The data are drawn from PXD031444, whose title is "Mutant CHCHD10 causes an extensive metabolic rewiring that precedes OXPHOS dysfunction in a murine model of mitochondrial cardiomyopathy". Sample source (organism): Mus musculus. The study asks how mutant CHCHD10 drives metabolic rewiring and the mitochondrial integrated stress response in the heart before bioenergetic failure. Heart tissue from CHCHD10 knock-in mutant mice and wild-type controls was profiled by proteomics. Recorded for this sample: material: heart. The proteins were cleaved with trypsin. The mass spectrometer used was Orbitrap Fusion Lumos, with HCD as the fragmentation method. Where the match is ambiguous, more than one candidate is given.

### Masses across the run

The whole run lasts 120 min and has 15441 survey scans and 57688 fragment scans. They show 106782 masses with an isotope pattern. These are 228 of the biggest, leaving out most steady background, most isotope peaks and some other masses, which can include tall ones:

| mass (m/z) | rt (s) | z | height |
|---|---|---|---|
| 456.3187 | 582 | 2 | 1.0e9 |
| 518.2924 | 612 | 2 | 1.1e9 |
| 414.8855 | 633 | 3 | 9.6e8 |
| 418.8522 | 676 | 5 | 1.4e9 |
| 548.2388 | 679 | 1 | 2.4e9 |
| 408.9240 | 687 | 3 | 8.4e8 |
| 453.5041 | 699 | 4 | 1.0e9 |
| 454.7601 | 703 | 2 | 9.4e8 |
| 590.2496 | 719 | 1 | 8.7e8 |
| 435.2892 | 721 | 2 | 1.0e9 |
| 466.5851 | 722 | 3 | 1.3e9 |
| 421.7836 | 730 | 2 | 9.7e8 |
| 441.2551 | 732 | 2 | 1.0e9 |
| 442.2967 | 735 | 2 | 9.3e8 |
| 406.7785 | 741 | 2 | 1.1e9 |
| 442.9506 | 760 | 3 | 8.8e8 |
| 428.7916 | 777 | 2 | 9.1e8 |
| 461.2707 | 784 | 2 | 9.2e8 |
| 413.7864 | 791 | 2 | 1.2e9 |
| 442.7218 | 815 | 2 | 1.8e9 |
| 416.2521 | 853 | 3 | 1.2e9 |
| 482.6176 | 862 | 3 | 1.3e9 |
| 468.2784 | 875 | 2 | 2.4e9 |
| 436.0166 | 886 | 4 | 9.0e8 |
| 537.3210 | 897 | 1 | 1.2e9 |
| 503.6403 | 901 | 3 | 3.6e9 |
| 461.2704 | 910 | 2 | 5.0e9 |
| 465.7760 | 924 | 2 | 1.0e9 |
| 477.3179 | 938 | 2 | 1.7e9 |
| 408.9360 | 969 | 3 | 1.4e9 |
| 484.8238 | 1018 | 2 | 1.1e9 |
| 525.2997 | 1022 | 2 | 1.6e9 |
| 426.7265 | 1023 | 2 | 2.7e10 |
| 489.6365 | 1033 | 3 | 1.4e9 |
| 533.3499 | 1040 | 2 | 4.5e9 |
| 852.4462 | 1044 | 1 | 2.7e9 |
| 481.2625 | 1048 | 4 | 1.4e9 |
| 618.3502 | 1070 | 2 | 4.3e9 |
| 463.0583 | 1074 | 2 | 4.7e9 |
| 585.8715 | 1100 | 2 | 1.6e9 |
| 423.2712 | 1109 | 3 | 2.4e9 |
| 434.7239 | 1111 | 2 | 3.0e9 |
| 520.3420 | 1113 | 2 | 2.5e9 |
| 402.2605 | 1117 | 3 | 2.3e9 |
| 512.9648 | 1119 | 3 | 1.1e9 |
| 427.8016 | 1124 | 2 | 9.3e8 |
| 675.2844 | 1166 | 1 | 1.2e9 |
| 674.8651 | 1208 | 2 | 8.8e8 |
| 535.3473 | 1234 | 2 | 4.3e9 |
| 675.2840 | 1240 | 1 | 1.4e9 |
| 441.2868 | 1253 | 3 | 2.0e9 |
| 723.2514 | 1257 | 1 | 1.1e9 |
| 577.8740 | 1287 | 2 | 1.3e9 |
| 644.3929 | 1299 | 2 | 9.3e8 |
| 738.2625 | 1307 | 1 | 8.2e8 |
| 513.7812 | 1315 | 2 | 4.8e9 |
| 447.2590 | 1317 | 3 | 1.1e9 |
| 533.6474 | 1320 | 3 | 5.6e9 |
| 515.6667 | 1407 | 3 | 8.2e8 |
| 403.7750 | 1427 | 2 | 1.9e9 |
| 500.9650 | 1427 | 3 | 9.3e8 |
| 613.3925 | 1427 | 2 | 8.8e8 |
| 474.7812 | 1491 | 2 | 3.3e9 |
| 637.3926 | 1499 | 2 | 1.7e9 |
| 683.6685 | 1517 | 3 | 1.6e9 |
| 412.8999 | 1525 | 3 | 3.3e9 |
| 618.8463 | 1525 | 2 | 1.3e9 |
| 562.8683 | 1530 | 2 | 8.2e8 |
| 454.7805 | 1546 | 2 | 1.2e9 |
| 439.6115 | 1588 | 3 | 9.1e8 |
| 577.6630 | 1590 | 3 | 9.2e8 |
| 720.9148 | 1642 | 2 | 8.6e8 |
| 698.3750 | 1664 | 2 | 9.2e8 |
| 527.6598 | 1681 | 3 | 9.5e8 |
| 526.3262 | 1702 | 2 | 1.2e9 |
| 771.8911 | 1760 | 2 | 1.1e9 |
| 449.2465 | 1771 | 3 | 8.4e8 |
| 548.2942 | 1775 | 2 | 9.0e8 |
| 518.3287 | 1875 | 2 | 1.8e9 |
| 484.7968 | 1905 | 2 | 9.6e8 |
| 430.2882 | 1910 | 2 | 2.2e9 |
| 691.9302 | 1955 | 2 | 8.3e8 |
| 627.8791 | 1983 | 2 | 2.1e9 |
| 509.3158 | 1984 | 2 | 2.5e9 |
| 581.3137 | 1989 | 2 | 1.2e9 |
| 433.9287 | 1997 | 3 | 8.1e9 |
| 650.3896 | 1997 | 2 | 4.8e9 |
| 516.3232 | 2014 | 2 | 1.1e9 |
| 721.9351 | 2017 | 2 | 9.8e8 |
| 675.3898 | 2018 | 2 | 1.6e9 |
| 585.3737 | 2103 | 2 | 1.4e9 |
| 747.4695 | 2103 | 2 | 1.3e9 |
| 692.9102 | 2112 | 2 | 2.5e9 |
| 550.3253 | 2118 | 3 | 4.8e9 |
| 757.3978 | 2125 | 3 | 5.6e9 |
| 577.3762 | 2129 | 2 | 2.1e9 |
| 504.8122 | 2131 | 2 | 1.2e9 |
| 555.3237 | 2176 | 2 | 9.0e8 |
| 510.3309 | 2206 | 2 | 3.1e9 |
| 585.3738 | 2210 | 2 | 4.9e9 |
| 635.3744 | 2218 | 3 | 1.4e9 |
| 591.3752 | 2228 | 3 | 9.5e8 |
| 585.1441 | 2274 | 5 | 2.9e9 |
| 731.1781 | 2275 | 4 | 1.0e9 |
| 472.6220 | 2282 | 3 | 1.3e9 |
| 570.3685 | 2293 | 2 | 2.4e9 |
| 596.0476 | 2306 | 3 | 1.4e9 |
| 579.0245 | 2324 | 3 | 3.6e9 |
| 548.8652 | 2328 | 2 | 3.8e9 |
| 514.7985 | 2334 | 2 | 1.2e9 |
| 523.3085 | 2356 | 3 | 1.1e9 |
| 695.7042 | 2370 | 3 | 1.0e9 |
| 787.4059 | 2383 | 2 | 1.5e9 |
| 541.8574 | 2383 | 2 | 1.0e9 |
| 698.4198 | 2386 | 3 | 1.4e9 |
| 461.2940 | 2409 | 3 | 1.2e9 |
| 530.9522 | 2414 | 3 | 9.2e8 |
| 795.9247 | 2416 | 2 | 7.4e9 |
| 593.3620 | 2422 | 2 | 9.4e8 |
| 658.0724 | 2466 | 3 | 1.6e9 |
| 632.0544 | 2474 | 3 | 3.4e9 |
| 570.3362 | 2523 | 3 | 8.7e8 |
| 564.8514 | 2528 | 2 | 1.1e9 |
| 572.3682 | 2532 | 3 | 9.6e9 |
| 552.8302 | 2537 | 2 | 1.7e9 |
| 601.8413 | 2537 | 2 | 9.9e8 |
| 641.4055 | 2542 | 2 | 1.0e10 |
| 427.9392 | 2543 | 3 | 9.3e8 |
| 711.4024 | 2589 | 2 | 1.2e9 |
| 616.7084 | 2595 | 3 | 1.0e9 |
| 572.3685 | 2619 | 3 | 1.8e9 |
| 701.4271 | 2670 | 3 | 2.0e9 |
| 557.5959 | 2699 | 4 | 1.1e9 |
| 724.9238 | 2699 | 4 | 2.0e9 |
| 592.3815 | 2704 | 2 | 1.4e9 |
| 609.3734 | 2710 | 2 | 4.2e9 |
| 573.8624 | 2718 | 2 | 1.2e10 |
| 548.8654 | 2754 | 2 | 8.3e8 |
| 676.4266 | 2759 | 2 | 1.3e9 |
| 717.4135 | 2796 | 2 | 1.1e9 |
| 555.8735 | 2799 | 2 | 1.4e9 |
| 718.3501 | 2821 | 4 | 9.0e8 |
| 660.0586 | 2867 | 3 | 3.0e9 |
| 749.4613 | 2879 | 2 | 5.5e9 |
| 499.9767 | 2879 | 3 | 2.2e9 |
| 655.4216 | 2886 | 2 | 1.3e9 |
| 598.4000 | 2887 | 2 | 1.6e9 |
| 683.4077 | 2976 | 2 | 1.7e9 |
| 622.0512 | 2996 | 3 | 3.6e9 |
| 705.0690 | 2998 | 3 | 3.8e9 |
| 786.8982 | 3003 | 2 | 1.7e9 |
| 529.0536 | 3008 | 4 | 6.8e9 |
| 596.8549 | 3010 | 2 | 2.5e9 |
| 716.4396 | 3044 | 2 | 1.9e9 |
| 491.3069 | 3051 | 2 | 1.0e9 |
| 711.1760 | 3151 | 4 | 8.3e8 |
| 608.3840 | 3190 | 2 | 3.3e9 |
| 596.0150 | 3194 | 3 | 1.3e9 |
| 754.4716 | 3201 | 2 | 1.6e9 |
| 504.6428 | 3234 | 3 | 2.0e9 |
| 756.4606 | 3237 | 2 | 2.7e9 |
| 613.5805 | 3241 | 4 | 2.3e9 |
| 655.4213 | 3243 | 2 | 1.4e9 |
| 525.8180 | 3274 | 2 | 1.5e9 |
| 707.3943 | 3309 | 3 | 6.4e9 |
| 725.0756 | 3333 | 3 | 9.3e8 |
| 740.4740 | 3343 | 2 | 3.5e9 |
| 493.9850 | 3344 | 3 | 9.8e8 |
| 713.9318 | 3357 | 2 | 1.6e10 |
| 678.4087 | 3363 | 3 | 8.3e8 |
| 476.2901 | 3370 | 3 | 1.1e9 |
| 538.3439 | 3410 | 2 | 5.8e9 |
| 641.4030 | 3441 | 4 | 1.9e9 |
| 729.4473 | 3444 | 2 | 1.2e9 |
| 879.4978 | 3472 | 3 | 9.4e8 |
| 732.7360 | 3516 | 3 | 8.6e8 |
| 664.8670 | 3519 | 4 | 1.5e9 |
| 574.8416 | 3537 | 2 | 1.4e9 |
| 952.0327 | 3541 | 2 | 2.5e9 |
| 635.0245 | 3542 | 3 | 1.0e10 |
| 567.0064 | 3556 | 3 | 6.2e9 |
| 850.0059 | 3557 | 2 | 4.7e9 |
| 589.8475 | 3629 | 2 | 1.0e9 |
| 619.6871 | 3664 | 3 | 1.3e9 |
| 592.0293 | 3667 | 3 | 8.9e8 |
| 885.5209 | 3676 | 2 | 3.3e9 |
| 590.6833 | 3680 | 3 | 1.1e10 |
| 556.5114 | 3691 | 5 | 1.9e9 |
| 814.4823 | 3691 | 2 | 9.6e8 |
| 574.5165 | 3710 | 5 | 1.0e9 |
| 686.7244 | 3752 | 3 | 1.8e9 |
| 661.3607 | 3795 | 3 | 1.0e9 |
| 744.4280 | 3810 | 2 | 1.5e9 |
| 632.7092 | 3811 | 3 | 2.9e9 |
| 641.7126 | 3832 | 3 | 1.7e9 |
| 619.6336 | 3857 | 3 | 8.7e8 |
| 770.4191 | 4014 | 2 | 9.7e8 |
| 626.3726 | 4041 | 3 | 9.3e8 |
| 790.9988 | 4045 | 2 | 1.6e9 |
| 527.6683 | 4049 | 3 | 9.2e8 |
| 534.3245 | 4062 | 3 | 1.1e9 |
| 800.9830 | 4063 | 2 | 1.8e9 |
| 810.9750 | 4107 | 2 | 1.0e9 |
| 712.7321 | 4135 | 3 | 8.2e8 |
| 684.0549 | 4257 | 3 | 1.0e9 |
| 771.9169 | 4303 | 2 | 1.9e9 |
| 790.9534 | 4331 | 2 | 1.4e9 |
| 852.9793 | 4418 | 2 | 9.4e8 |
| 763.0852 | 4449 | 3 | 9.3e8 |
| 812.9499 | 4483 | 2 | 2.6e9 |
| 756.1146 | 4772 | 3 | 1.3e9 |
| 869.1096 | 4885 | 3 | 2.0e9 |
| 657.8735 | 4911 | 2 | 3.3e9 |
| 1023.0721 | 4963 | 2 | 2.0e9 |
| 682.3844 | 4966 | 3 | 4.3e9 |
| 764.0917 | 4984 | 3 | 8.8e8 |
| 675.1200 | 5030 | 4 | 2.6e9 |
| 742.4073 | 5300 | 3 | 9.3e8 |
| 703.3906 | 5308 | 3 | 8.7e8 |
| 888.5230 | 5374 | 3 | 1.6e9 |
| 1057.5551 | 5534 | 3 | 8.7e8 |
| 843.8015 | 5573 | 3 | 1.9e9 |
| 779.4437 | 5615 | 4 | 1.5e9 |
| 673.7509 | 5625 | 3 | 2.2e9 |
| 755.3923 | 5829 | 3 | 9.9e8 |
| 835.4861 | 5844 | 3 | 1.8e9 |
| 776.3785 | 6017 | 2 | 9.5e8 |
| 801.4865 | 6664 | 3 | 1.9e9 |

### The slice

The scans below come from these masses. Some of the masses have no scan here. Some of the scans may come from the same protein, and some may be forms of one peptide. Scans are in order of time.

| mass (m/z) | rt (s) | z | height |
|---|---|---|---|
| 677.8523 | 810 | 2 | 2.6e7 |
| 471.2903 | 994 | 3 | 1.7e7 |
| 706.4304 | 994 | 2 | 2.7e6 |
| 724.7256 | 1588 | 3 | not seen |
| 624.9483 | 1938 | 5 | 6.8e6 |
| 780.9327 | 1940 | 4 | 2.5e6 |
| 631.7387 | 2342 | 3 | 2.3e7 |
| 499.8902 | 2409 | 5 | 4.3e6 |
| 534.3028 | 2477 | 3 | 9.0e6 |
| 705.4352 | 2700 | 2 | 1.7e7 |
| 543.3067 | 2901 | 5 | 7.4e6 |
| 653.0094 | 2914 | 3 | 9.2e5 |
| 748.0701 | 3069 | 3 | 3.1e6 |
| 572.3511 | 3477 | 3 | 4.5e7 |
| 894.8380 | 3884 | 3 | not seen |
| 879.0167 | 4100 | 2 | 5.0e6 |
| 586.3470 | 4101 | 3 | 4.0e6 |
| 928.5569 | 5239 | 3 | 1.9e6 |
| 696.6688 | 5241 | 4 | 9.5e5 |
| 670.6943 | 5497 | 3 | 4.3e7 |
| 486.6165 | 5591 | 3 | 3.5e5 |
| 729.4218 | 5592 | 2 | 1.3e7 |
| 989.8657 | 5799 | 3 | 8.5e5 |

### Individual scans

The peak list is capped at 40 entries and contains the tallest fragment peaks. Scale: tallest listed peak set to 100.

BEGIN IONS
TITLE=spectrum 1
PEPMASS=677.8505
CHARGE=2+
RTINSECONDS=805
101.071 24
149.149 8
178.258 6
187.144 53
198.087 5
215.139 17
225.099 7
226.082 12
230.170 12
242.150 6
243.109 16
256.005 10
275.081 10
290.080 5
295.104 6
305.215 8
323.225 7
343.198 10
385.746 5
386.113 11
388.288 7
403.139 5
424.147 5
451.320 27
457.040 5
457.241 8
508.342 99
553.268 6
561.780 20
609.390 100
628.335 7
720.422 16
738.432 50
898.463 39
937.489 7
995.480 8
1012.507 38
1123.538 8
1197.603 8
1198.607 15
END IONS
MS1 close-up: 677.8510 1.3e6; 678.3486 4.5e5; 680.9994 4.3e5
Fragment assignments: 451.320 = y1; 508.342 = y2; 609.390 = y3; 738.432 = y4; 898.463 = y5; 1012.507 = y6; 215.139 = b2; 343.198 = b3; 457.241 = b4; 720.422 = y4-H2O; 995.480 = y6-NH3; 1123.538 = y7-NH3; 561.780 = y7-H2O++; 187.144 = a2; 242.150 = internal LQ; 243.109 = internal QN; 275.081 = internal NC[Carbamidomethyl]; 290.080 = internal C[Carbamidomethyl]E; 403.139 = internal QNC[Carbamidomethyl]; 101.071 = imm Q; 305.215 = tag ion
Call: TLQNC[Carbamidomethyl]ETGK[TMTpro] (near certain)
Source protein: ADP-ribose glycohydrolase MACROD1 (Macrod1, Q922B1)

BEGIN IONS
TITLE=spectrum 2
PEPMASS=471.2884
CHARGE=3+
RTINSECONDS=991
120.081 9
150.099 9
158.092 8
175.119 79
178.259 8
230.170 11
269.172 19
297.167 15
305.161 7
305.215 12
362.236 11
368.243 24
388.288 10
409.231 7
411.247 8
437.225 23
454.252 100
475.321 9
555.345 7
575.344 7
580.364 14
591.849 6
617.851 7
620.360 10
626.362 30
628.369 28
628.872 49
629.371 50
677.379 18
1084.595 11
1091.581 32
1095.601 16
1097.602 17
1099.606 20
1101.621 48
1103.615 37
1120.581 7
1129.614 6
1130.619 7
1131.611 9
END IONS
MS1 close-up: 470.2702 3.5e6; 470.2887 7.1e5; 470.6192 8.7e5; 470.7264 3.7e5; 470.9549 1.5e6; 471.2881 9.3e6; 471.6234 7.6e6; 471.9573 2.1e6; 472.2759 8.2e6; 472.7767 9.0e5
Fragment assignments: 175.119 = y1; 368.243 = y3++; 362.236 = b1; 475.321 = b2; 677.379 = b4; 555.345 = b5++; 158.092 = y1-NH3; 305.215 = tag ion
Call: [TMTpro]-GLSDK[TMTpro]QR (near certain)
Source protein: ADP-ribose glycohydrolase MACROD1 (Macrod1, Q922B1)

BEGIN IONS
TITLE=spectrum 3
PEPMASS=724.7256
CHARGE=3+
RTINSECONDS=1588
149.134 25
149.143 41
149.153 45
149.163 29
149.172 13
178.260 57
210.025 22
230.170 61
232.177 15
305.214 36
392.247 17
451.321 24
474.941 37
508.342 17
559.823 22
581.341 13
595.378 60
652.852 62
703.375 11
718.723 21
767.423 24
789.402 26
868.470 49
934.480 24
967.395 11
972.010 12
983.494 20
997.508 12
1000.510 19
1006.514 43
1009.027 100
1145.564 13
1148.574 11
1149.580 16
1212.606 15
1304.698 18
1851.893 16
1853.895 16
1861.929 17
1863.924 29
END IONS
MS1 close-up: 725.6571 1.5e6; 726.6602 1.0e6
Fragment assignments: 451.321 = y1; 508.342 = y2; 595.378 = y3; 868.470 = y6; 934.480 = b5; 1304.698 = b9; 718.723 = prec-H2O+++; 305.214 = tag ion
Call: [TMTpro]-QNQC[Carbamidomethyl]VIISGESGSGK[TMTpro] (very likely)
Source protein: Unconventional myosin-XV (Myo15a, Q9QZZ4)

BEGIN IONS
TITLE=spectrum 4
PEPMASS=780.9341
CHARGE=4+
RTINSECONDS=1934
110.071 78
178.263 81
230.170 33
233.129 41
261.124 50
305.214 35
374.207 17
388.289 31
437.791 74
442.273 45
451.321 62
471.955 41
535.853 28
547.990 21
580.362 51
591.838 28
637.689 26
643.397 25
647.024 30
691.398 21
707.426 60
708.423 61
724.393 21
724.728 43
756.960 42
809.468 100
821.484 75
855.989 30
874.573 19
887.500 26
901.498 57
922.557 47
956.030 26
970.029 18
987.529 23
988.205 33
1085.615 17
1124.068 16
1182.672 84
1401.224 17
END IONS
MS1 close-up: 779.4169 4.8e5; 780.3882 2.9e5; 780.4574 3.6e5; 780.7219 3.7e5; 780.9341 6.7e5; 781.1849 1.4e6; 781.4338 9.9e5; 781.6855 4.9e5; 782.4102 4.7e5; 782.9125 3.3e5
Fragment assignments: 451.321 = y1; 580.362 = y2; 708.423 = y3; 809.468 = y4; 922.557 = y5; 1085.615 = y6; 1182.672 = y7; 591.838 = y7++; 1124.068 = y16++; 442.273 = b1; 874.573 = b2; 437.791 = b2++; 535.853 = b4++; 643.397 = b6++; 707.426 = b7++; 471.955 = b7+++; 756.960 = b8++; 821.484 = b9++; 547.990 = b9+++; 901.498 = b10++; 970.029 = b11++; 647.024 = b11+++; 691.398 = y3-NH3; 233.129 = internal PY-CO; 261.124 = internal PY; 374.207 = internal PYL; 110.071 = imm H; 305.214 = tag ion
Call: [TMTpro]-HK[TMTpro]PVTNQVEC[Carbamidomethyl]HPYLTQEK[TMTpro] (near certain)
Source protein: aldose reductase (Akr1b10, Q8BIV6)

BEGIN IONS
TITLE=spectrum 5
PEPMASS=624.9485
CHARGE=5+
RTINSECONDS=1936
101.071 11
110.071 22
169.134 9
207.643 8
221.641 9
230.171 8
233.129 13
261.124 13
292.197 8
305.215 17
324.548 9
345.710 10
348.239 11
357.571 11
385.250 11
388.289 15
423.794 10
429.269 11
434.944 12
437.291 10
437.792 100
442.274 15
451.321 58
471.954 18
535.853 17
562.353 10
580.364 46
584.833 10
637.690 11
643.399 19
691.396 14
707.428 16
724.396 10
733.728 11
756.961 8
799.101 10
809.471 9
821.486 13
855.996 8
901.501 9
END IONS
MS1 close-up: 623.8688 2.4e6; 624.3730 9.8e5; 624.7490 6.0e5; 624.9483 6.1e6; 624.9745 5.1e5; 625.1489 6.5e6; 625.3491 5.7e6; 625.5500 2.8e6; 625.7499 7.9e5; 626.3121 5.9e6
The same neutral mass as scan 4, at another charge and at about the same time. Recurring here: that scan's b7++, b7+++, b8++, b9++, b10++, y1, y2 and y4.
Fragment assignments: 451.321 = y1; 580.364 = y2; 809.471 = y4; 442.274 = b1; 221.641 = b1++; 437.792 = b2++; 292.197 = b2+++; 324.548 = b3+++; 535.853 = b4++; 357.571 = b4+++; 643.399 = b6++; 429.269 = b6+++; 707.428 = b7++; 471.954 = b7+++; 756.961 = b8++; 821.486 = b9++; 901.501 = b10++; 733.728 = b13+++; 562.353 = y2-H2O; 691.396 = y3-NH3; 345.710 = y3-H2O++; 233.129 = internal PY-CO; 261.124 = internal PY; 101.071 = imm Q; 110.071 = imm H; 305.215 = tag ion
Call: [TMTpro]-HK[TMTpro]PVTNQVEC[Carbamidomethyl]HPYLTQEK[TMTpro] (near certain)
Source protein: aldose reductase (Akr1b10, Q8BIV6)

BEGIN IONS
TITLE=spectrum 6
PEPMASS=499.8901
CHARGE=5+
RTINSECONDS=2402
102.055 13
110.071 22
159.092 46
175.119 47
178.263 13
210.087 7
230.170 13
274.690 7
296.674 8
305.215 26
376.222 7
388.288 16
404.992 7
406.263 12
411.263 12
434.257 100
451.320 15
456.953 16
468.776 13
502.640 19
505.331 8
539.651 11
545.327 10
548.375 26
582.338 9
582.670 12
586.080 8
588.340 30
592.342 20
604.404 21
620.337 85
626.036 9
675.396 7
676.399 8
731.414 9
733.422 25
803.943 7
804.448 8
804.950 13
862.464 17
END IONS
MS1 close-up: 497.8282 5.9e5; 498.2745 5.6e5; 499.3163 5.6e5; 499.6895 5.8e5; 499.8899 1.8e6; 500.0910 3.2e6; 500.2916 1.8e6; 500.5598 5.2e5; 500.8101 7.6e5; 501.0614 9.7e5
Fragment assignments: 175.119 = y1; 411.263 = y4++; 468.776 = y5++; 456.953 = y6+++; 502.640 = y7+++; 545.327 = y8+++; 588.340 = y9+++; 626.036 = y10+++; 434.257 = b1; 620.337 = b2; 733.422 = b3; 862.464 = b4; 406.263 = a1; 592.342 = a2; 102.055 = imm E; 110.071 = imm H; 159.092 = imm W; 305.215 = tag ion
Call: [TMTpro]-EWLEQHK[TMTpro]DK[TMTpro]VDR (near certain)
Source protein: ADP-ribose glycohydrolase MACROD1 (Macrod1, Q922B1)

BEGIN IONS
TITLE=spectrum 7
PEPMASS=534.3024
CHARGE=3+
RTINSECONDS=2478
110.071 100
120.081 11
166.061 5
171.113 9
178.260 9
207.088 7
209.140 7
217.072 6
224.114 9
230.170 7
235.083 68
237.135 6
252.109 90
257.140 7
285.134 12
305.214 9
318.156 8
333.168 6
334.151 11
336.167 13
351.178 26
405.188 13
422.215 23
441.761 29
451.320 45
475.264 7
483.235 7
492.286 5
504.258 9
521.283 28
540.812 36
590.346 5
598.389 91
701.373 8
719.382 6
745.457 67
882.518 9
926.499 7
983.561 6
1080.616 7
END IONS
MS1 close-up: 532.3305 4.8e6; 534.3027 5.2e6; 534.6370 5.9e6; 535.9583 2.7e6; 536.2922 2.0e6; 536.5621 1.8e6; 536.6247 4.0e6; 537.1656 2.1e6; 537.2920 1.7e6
Fragment assignments: 451.320 = y1; 598.389 = y2; 745.457 = y3; 882.518 = y4; 441.761 = y4++; 983.561 = y5; 492.286 = y5++; 1080.616 = y6; 540.812 = y6++; 590.346 = y7++; 252.109 = b2; 351.178 = b3; 422.215 = b4; 521.283 = b5; 719.382 = b7; 235.083 = b2-NH3; 333.168 = b3-H2O; 334.151 = b3-NH3; 405.188 = b4-NH3; 504.258 = b5-NH3; 701.373 = b7-H2O; 224.114 = a2; 171.113 = internal VA; 209.140 = internal HV-CO; 237.135 = internal HV; 257.140 = internal HF-CO; 285.134 = internal HF; 318.156 = internal PTH-H2O; 336.167 = internal PTH; 483.235 = internal PTHF; 110.071 = imm H; 120.081 = imm F; 305.214 = tag ion
Call: NHVAVPTHFFK[TMTpro] (near certain)
Source protein: Endonuclease G, mitochondrial (Endog, O08600)

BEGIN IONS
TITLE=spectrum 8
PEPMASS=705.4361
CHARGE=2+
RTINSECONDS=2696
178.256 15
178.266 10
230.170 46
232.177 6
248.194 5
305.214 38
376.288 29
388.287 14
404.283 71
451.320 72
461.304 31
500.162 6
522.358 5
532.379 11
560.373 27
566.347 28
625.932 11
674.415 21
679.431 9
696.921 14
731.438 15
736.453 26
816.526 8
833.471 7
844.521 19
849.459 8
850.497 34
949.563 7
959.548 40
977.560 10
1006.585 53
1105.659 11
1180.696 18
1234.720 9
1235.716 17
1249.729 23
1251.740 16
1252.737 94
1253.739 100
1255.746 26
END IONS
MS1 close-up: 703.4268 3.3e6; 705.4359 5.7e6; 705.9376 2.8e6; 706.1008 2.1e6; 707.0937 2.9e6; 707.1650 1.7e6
Fragment assignments: 451.320 = y1; 566.347 = y2; 679.431 = y3; 736.453 = y4; 850.497 = y5; 949.563 = y6; 1006.585 = y7; 404.283 = b1; 461.304 = b2; 560.373 = b3; 674.415 = b4; 731.438 = b5; 844.521 = b6; 959.548 = b7; 833.471 = y5-NH3; 376.288 = a1; 532.379 = a3; 816.526 = a6; 696.921 = prec-NH3++; 305.214 = tag ion
Call: [TMTpro]-VGVNGLDK[TMTpro] (near certain)
Source protein: Osteoclast-stimulating factor 1 (Ostf1, Q62422)

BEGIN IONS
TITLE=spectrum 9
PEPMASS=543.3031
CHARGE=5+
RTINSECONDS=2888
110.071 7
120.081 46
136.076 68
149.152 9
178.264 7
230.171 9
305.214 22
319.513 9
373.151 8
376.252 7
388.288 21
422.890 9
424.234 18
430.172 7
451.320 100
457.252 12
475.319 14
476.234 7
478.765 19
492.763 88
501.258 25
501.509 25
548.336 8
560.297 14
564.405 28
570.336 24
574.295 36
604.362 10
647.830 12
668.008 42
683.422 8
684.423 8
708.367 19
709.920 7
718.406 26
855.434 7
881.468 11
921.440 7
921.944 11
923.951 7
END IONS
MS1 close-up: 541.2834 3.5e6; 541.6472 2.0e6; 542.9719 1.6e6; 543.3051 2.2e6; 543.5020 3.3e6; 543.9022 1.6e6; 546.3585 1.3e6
Fragment assignments: 451.320 = y1; 564.405 = y2; 709.920 = y6++; 424.234 = b4++; 492.763 = b5++; 574.295 = b6++; 647.830 = b7++; 668.008 = b10+++; 430.172 = internal EHY; 548.336 = internal K[TMTpro]D; 708.367 = internal C[Carbamidomethyl]K[TMTpro]D; 855.434 = internal FC[Carbamidomethyl]K[TMTpro]D; 110.071 = imm H; 120.081 = imm F; 136.076 = imm Y; 305.214 = tag ion
Call: [TMTpro]-QREEHYFC[Carbamidomethyl]K[TMTpro]DFIK[TMTpro] (near certain)
Source protein: ADP-ribose glycohydrolase MACROD1 (Macrod1, Q922B1)

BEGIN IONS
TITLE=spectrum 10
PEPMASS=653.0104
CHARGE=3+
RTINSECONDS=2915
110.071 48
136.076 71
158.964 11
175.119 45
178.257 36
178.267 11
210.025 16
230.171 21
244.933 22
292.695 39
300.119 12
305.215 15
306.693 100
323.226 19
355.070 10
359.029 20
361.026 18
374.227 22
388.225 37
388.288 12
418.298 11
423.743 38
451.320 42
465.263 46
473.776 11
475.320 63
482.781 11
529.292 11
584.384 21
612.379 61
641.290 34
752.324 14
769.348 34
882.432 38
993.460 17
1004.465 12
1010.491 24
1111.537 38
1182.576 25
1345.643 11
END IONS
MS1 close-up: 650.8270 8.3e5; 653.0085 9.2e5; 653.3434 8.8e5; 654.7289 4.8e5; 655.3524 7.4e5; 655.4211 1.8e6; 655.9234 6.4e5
Fragment assignments: 175.119 = y1; 641.290 = y5; 769.348 = y6; 882.432 = y7; 1010.491 = y8; 1111.537 = y9; 1182.576 = y10; 1345.643 = y11; 418.298 = b1; 475.320 = b2; 612.379 = b3; 306.693 = b3++; 388.225 = b4++; 423.743 = b5++; 752.324 = y6-NH3; 993.460 = y8-NH3; 465.263 = b6-H2O++; 529.292 = b7-H2O++; 584.384 = a3; 110.071 = imm H; 136.076 = imm Y; 305.215 = tag ion
Call: [TMTpro]-LGHYATQLQSTYDR (near certain)
Source protein: Signal transducer and activator of transcription 5B (Stat5b, P42232)

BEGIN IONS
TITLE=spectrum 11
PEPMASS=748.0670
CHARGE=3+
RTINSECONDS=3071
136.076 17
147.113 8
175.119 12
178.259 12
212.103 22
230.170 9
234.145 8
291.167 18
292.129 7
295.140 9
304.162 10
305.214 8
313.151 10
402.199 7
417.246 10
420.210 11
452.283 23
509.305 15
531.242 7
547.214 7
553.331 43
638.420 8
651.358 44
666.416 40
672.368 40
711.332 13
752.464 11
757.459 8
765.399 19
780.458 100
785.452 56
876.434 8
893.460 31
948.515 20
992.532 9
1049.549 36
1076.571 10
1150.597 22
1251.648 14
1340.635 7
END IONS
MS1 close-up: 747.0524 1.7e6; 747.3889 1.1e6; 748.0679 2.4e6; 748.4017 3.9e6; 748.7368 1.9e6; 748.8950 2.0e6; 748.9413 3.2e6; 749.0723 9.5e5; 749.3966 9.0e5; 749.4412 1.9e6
Fragment assignments: 175.119 = y1; 304.162 = y2; 417.246 = y3; 651.358 = y5; 765.399 = y6; 893.460 = y7; 992.532 = y8; 1049.549 = y9; 1150.597 = y10; 1251.648 = y11; 452.283 = b1; 553.331 = b2; 666.416 = b3; 780.458 = b4; 876.434 = y7-NH3; 638.420 = a3; 752.464 = a4; 212.103 = internal NP; 295.140 = internal PNT-H2O; 313.151 = internal PNT; 305.214 = tag ion
Call: [TMTpro]-FTLNPNTTGVQNPHIER (near certain)
Source protein: Dual specificity mitogen-activated protein kinase kinase 4 (Map2k4, P47809)

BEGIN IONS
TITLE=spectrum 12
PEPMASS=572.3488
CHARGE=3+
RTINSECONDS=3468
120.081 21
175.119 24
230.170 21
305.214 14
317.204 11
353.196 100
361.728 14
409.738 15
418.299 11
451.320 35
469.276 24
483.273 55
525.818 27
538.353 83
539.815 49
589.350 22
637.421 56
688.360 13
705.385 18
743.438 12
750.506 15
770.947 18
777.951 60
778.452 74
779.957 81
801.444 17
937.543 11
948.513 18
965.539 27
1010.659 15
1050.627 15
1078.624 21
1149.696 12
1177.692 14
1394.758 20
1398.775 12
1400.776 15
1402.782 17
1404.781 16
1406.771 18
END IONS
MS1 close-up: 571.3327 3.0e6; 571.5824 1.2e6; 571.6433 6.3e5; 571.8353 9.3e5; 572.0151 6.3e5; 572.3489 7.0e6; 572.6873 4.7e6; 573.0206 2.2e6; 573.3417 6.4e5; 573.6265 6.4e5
Fragment assignments: 451.320 = y1; 538.353 = y2; 637.421 = y3; 750.506 = y4; 1010.659 = y6; 705.385 = b3; 353.196 = b3++; 409.738 = b4++; 965.539 = b5; 483.273 = b5++; 1078.624 = b6; 539.815 = b6++; 1177.692 = b7; 589.350 = b7++; 688.360 = b3-NH3; 801.444 = b4-NH3; 948.513 = b5-NH3; 937.543 = a5; 1050.627 = a6; 1149.696 = a7; 120.081 = imm F; 305.214 = tag ion
Call: [TMTpro]-REDLFIVSK[TMTpro] (near certain)
Source protein: aldose reductase (Akr1b10, Q8BIV6) (or a close relative)

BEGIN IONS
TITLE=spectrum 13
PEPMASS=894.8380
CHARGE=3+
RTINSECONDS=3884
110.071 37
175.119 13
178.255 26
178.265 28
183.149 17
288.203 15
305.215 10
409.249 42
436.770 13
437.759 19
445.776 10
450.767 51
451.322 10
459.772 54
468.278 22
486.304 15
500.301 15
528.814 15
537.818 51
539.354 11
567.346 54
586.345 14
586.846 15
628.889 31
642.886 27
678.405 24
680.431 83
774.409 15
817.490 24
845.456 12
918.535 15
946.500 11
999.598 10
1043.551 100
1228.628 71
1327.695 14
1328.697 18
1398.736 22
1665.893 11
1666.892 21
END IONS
Fragment assignments: 175.119 = y1; 288.203 = y2; 774.409 = y7; 845.456 = y8; 946.500 = y9; 1043.551 = y10; 1228.628 = y12; 1327.695 = y13; 1398.736 = y14; 1665.893 = y17; 468.278 = b1; 567.346 = b2; 680.431 = b3; 817.490 = b4; 409.249 = b4++; 918.535 = b5; 459.772 = b5++; 537.818 = b7++; 586.345 = b8++; 642.886 = b9++; 678.405 = b10++; 450.767 = b5-H2O++; 999.598 = b6-H2O; 500.301 = b6-H2O++; 528.814 = b7-H2O++; 539.354 = a2; 110.071 = imm H; 305.215 = tag ion; 586.846 = b8++ M+1; 1328.697 = y13 M+1; 1666.892 = y17 M+1
Call: [TMTpro]-YVIHTVGPIAVGQPTASQAAELR (near certain)
Source protein: ADP-ribose glycohydrolase MACROD1 (Macrod1, Q922B1)

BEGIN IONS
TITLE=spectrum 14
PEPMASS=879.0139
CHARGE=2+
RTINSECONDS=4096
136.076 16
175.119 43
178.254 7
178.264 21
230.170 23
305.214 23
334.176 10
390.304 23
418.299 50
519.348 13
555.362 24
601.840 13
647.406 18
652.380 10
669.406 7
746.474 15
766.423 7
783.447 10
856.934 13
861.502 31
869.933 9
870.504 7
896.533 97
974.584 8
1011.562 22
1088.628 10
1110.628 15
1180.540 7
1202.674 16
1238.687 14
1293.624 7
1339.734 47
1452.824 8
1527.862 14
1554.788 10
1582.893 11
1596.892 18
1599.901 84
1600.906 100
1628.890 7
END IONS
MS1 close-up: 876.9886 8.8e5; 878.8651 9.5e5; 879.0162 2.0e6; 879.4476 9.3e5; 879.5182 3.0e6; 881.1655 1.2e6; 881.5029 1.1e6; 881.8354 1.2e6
Fragment assignments: 175.119 = y1; 555.362 = y5; 669.406 = y6; 783.447 = y7; 896.533 = y8; 1011.562 = y9; 1110.628 = y10; 1238.687 = y11; 1339.734 = y12; 418.299 = b1; 519.348 = b2; 647.406 = b3; 746.474 = b4; 861.502 = b5; 974.584 = b6; 1088.628 = b7; 1202.674 = b8; 652.380 = y6-NH3; 766.423 = y7-NH3; 390.304 = a1; 870.504 = prec-NH3++; 305.214 = tag ion
Call: [TMTpro]-LTQVDLNNPIAVR (near certain)
Source protein: N-acetylated-alpha-linked acidic dipeptidase 2 (Naalad2, Q9CZR2)

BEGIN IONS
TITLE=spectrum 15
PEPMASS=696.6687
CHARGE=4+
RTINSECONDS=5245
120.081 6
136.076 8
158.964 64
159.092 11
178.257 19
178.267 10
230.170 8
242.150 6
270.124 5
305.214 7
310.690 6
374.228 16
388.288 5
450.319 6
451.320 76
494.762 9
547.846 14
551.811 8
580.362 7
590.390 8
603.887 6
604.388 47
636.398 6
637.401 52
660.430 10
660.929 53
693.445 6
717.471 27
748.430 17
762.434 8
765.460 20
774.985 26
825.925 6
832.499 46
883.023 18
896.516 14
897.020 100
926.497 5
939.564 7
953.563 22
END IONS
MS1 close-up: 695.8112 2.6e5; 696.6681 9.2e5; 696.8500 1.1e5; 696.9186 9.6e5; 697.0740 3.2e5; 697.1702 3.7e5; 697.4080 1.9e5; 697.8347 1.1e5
Fragment assignments: 451.320 = y1; 637.401 = y2; 765.460 = y3; 547.846 = b4++; 604.388 = b5++; 660.929 = b6++; 717.471 = b7++; 774.985 = b8++; 832.499 = b9++; 897.020 = b10++; 953.563 = b11++; 310.690 = y2-NH3++; 748.430 = y3-NH3; 242.150 = internal IQ; 159.092 = imm W; 305.214 = tag ion
Call: [TMTpro]-K[TMTpro]QQTIILDDELIQWK[TMTpro] (near certain)
Source protein: Signal transducer and activator of transcription 5B (Stat5b, P42232) (or a close relative)

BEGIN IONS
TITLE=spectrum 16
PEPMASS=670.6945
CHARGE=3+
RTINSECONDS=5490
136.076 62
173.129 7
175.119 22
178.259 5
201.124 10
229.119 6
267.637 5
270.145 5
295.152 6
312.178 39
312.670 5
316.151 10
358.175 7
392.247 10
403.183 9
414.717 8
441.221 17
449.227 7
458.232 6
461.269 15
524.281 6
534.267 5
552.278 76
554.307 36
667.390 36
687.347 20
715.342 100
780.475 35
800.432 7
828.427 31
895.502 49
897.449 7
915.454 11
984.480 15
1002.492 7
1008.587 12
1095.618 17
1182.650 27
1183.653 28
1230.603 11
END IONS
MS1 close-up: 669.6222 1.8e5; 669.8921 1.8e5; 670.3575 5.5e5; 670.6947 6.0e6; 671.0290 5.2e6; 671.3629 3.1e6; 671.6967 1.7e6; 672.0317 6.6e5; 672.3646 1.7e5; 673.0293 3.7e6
Fragment assignments: 175.119 = y1; 312.178 = y2; 441.221 = y3; 554.307 = y4; 667.390 = y5; 780.475 = y6; 895.502 = y7; 1008.587 = y8; 1095.618 = y9; 1182.650 = y10; 392.247 = b1; 552.278 = b2; 715.342 = b3; 828.427 = b4; 915.454 = b5; 1002.492 = b6; 1230.603 = b8; 295.152 = y2-NH3; 534.267 = b2-H2O; 897.449 = b5-H2O; 984.480 = b6-H2O; 524.281 = a2; 687.347 = a3; 800.432 = a4; 173.129 = internal LS-CO; 201.124 = internal LS; 229.119 = internal LD; 316.151 = internal SLD; 403.183 = internal SSLD; 136.076 = imm Y; 1183.653 = y10 M+1
Call: [TMTpro]-SC[Carbamidomethyl]YLSSLDLLLEHR (near certain)
Source protein: ADP-ribose glycohydrolase MACROD1 (Macrod1, Q922B1)

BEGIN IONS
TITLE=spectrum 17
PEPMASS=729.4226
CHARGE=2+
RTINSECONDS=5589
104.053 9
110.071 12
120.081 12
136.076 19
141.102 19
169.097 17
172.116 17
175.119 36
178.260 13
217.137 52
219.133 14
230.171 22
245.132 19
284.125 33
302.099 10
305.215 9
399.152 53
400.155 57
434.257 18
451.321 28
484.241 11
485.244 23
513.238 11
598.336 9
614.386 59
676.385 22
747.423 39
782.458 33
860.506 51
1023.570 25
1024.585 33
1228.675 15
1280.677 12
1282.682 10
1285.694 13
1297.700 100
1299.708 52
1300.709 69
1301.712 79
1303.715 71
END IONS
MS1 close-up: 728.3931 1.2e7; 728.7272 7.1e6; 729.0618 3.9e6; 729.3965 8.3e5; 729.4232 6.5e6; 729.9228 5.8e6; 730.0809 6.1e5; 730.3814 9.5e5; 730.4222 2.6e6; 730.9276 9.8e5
Fragment assignments: 175.119 = y1; 598.336 = y4; 782.458 = y6; 1024.585 = y8; 434.257 = b1; 676.385 = b3; 747.423 = b4; 860.506 = b5; 1023.570 = b6; 120.081 = imm F; 136.076 = imm Y; 305.215 = tag ion
Call: [TMTpro]-ELEALYFLR (near certain)
Source protein: Electron transfer flavoprotein regulatory factor 1 (Etfrf1, Q91V16)

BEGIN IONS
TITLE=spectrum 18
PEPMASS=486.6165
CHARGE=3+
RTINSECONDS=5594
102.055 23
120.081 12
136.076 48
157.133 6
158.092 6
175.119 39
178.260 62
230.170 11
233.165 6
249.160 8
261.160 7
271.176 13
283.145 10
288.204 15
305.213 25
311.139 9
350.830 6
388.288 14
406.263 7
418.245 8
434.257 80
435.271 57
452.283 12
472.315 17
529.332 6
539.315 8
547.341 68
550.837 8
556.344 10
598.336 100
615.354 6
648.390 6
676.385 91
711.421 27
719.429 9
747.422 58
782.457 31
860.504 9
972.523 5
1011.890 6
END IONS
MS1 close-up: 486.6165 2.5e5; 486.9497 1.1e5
Same neutral mass as scan 17, at another charge and at about the same time. Shared peaks include that scan's b1, b3, b4, b5, y1, y4 and y6.
Fragment assignments: 175.119 = y1; 288.204 = y2; 435.271 = y3; 598.336 = y4; 711.421 = y5; 782.457 = y6; 434.257 = b1; 547.341 = b2; 676.385 = b3; 747.422 = b4; 860.504 = b5; 158.092 = y1-NH3; 271.176 = y2-NH3; 418.245 = y3-NH3; 529.332 = b2-H2O; 406.263 = a1; 648.390 = a3; 719.429 = a4; 233.165 = internal FL-CO; 261.160 = internal FL; 283.145 = internal YF-CO; 311.139 = internal YF; 102.055 = imm E; 120.081 = imm F; 136.076 = imm Y; 305.213 = tag ion
Call: [TMTpro]-ELEALYFLR (near certain)
Source protein: Electron transfer flavoprotein regulatory factor 1 (Etfrf1, Q91V16)

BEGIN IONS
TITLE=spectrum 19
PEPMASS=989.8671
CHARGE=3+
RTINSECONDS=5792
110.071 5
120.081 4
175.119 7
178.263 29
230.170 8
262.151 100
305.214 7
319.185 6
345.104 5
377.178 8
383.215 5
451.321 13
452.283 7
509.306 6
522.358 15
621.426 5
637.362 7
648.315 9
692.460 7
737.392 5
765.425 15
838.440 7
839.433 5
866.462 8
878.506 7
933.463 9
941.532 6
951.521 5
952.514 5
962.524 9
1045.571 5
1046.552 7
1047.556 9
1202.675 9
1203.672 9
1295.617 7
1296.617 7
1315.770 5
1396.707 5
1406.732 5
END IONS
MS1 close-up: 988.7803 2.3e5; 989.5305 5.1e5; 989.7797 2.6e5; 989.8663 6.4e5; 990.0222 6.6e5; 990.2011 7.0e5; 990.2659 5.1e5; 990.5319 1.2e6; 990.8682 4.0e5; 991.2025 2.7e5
Fragment assignments: 175.119 = y1; 839.433 = y8; 952.514 = y9; 1045.571 = y20++; 452.283 = b1; 765.425 = b4; 878.506 = b5; 1202.675 = b8; 120.081 = imm F; 305.214 = tag ion; 1203.672 = b8 M+1
Call: [TMTpro]-FPSELVQPAAAPDFLQLPAEPGRGR (likely)
Source protein: Unconventional myosin-XV (Myo15a, Q9QZZ4), if the peptide is right

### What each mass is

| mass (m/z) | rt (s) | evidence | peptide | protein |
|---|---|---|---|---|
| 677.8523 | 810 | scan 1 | TLQNC[Carbamidomethyl]ETGK[TMTpro] | Macrod1 |
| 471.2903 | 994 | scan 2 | [TMTpro]-GLSDK[TMTpro]QR | Macrod1 |
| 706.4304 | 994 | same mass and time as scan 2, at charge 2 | [TMTpro]-GLSDK[TMTpro]QR | Macrod1 |
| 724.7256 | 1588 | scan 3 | [TMTpro]-QNQC[Carbamidomethyl]VIISGESGSGK[TMTpro] | Myo15a |
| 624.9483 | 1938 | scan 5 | [TMTpro]-HK[TMTpro]PVTNQVEC[Carbamidomethyl]HPYLTQEK[TMTpro] | Akr1b10 |
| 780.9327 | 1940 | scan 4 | [TMTpro]-HK[TMTpro]PVTNQVEC[Carbamidomethyl]HPYLTQEK[TMTpro] | Akr1b10 |
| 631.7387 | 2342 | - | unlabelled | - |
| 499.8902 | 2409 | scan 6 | [TMTpro]-EWLEQHK[TMTpro]DK[TMTpro]VDR | Macrod1 |
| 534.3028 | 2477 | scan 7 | NHVAVPTHFFK[TMTpro] | Endog |
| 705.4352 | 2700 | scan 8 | [TMTpro]-VGVNGLDK[TMTpro] | Ostf1 |
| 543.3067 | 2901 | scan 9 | [TMTpro]-QREEHYFC[Carbamidomethyl]K[TMTpro]DFIK[TMTpro] | Macrod1 |
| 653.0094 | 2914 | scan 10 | [TMTpro]-LGHYATQLQSTYDR | Stat5b |
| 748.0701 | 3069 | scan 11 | [TMTpro]-FTLNPNTTGVQNPHIER | Map2k4 |
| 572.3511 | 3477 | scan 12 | [TMTpro]-REDLFIVSK[TMTpro] | Akr1b10 (or a close relative) |
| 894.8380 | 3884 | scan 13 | [TMTpro]-YVIHTVGPIAVGQPTASQAAELR | Macrod1 |
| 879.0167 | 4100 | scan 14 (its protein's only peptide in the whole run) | [TMTpro]-LTQVDLNNPIAVR | Naalad2 (rests on one peptide) |
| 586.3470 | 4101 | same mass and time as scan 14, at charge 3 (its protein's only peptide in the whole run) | [TMTpro]-LTQVDLNNPIAVR | Naalad2 (rests on one peptide) |
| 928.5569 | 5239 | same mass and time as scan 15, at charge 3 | [TMTpro]-K[TMTpro]QQTIILDDELIQWK[TMTpro] | Stat5b (or a close relative) |
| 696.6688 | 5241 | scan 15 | [TMTpro]-K[TMTpro]QQTIILDDELIQWK[TMTpro] | Stat5b (or a close relative) |
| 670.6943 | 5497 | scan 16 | [TMTpro]-SC[Carbamidomethyl]YLSSLDLLLEHR | Macrod1 |
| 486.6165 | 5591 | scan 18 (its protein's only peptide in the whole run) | [TMTpro]-ELEALYFLR | Etfrf1 (rests on one peptide) |
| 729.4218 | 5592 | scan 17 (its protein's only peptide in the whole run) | [TMTpro]-ELEALYFLR | Etfrf1 (rests on one peptide) |
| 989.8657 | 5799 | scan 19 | [TMTpro]-FPSELVQPAAAPDFLQLPAEPGRGR (uncertain) | Myo15a, if the peptide is right |

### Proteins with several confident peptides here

- Scans 1, 2, 6, 9, 13 and 16: 6 peptides of ADP-ribose glycohydrolase MACROD1 (Macrod1, Q922B1). These scans cover residues 102-119, 199-207, 220-256 and 287-298 of its 323 residues.
- Scans 4, 5 and 12: 2 peptides of aldose reductase (Akr1b10, Q8BIV6). These scans cover residues 70-78 and 178-195 of its 316 residues. 1 of the peptides could also come from a close relative.
- Scans 10 and 15: 2 peptides of Signal transducer and activator of transcription 5B (Stat5b, P42232). These scans cover residues 87-100 and 242-256 of its 786 residues. 1 of the peptides could also come from a close relative.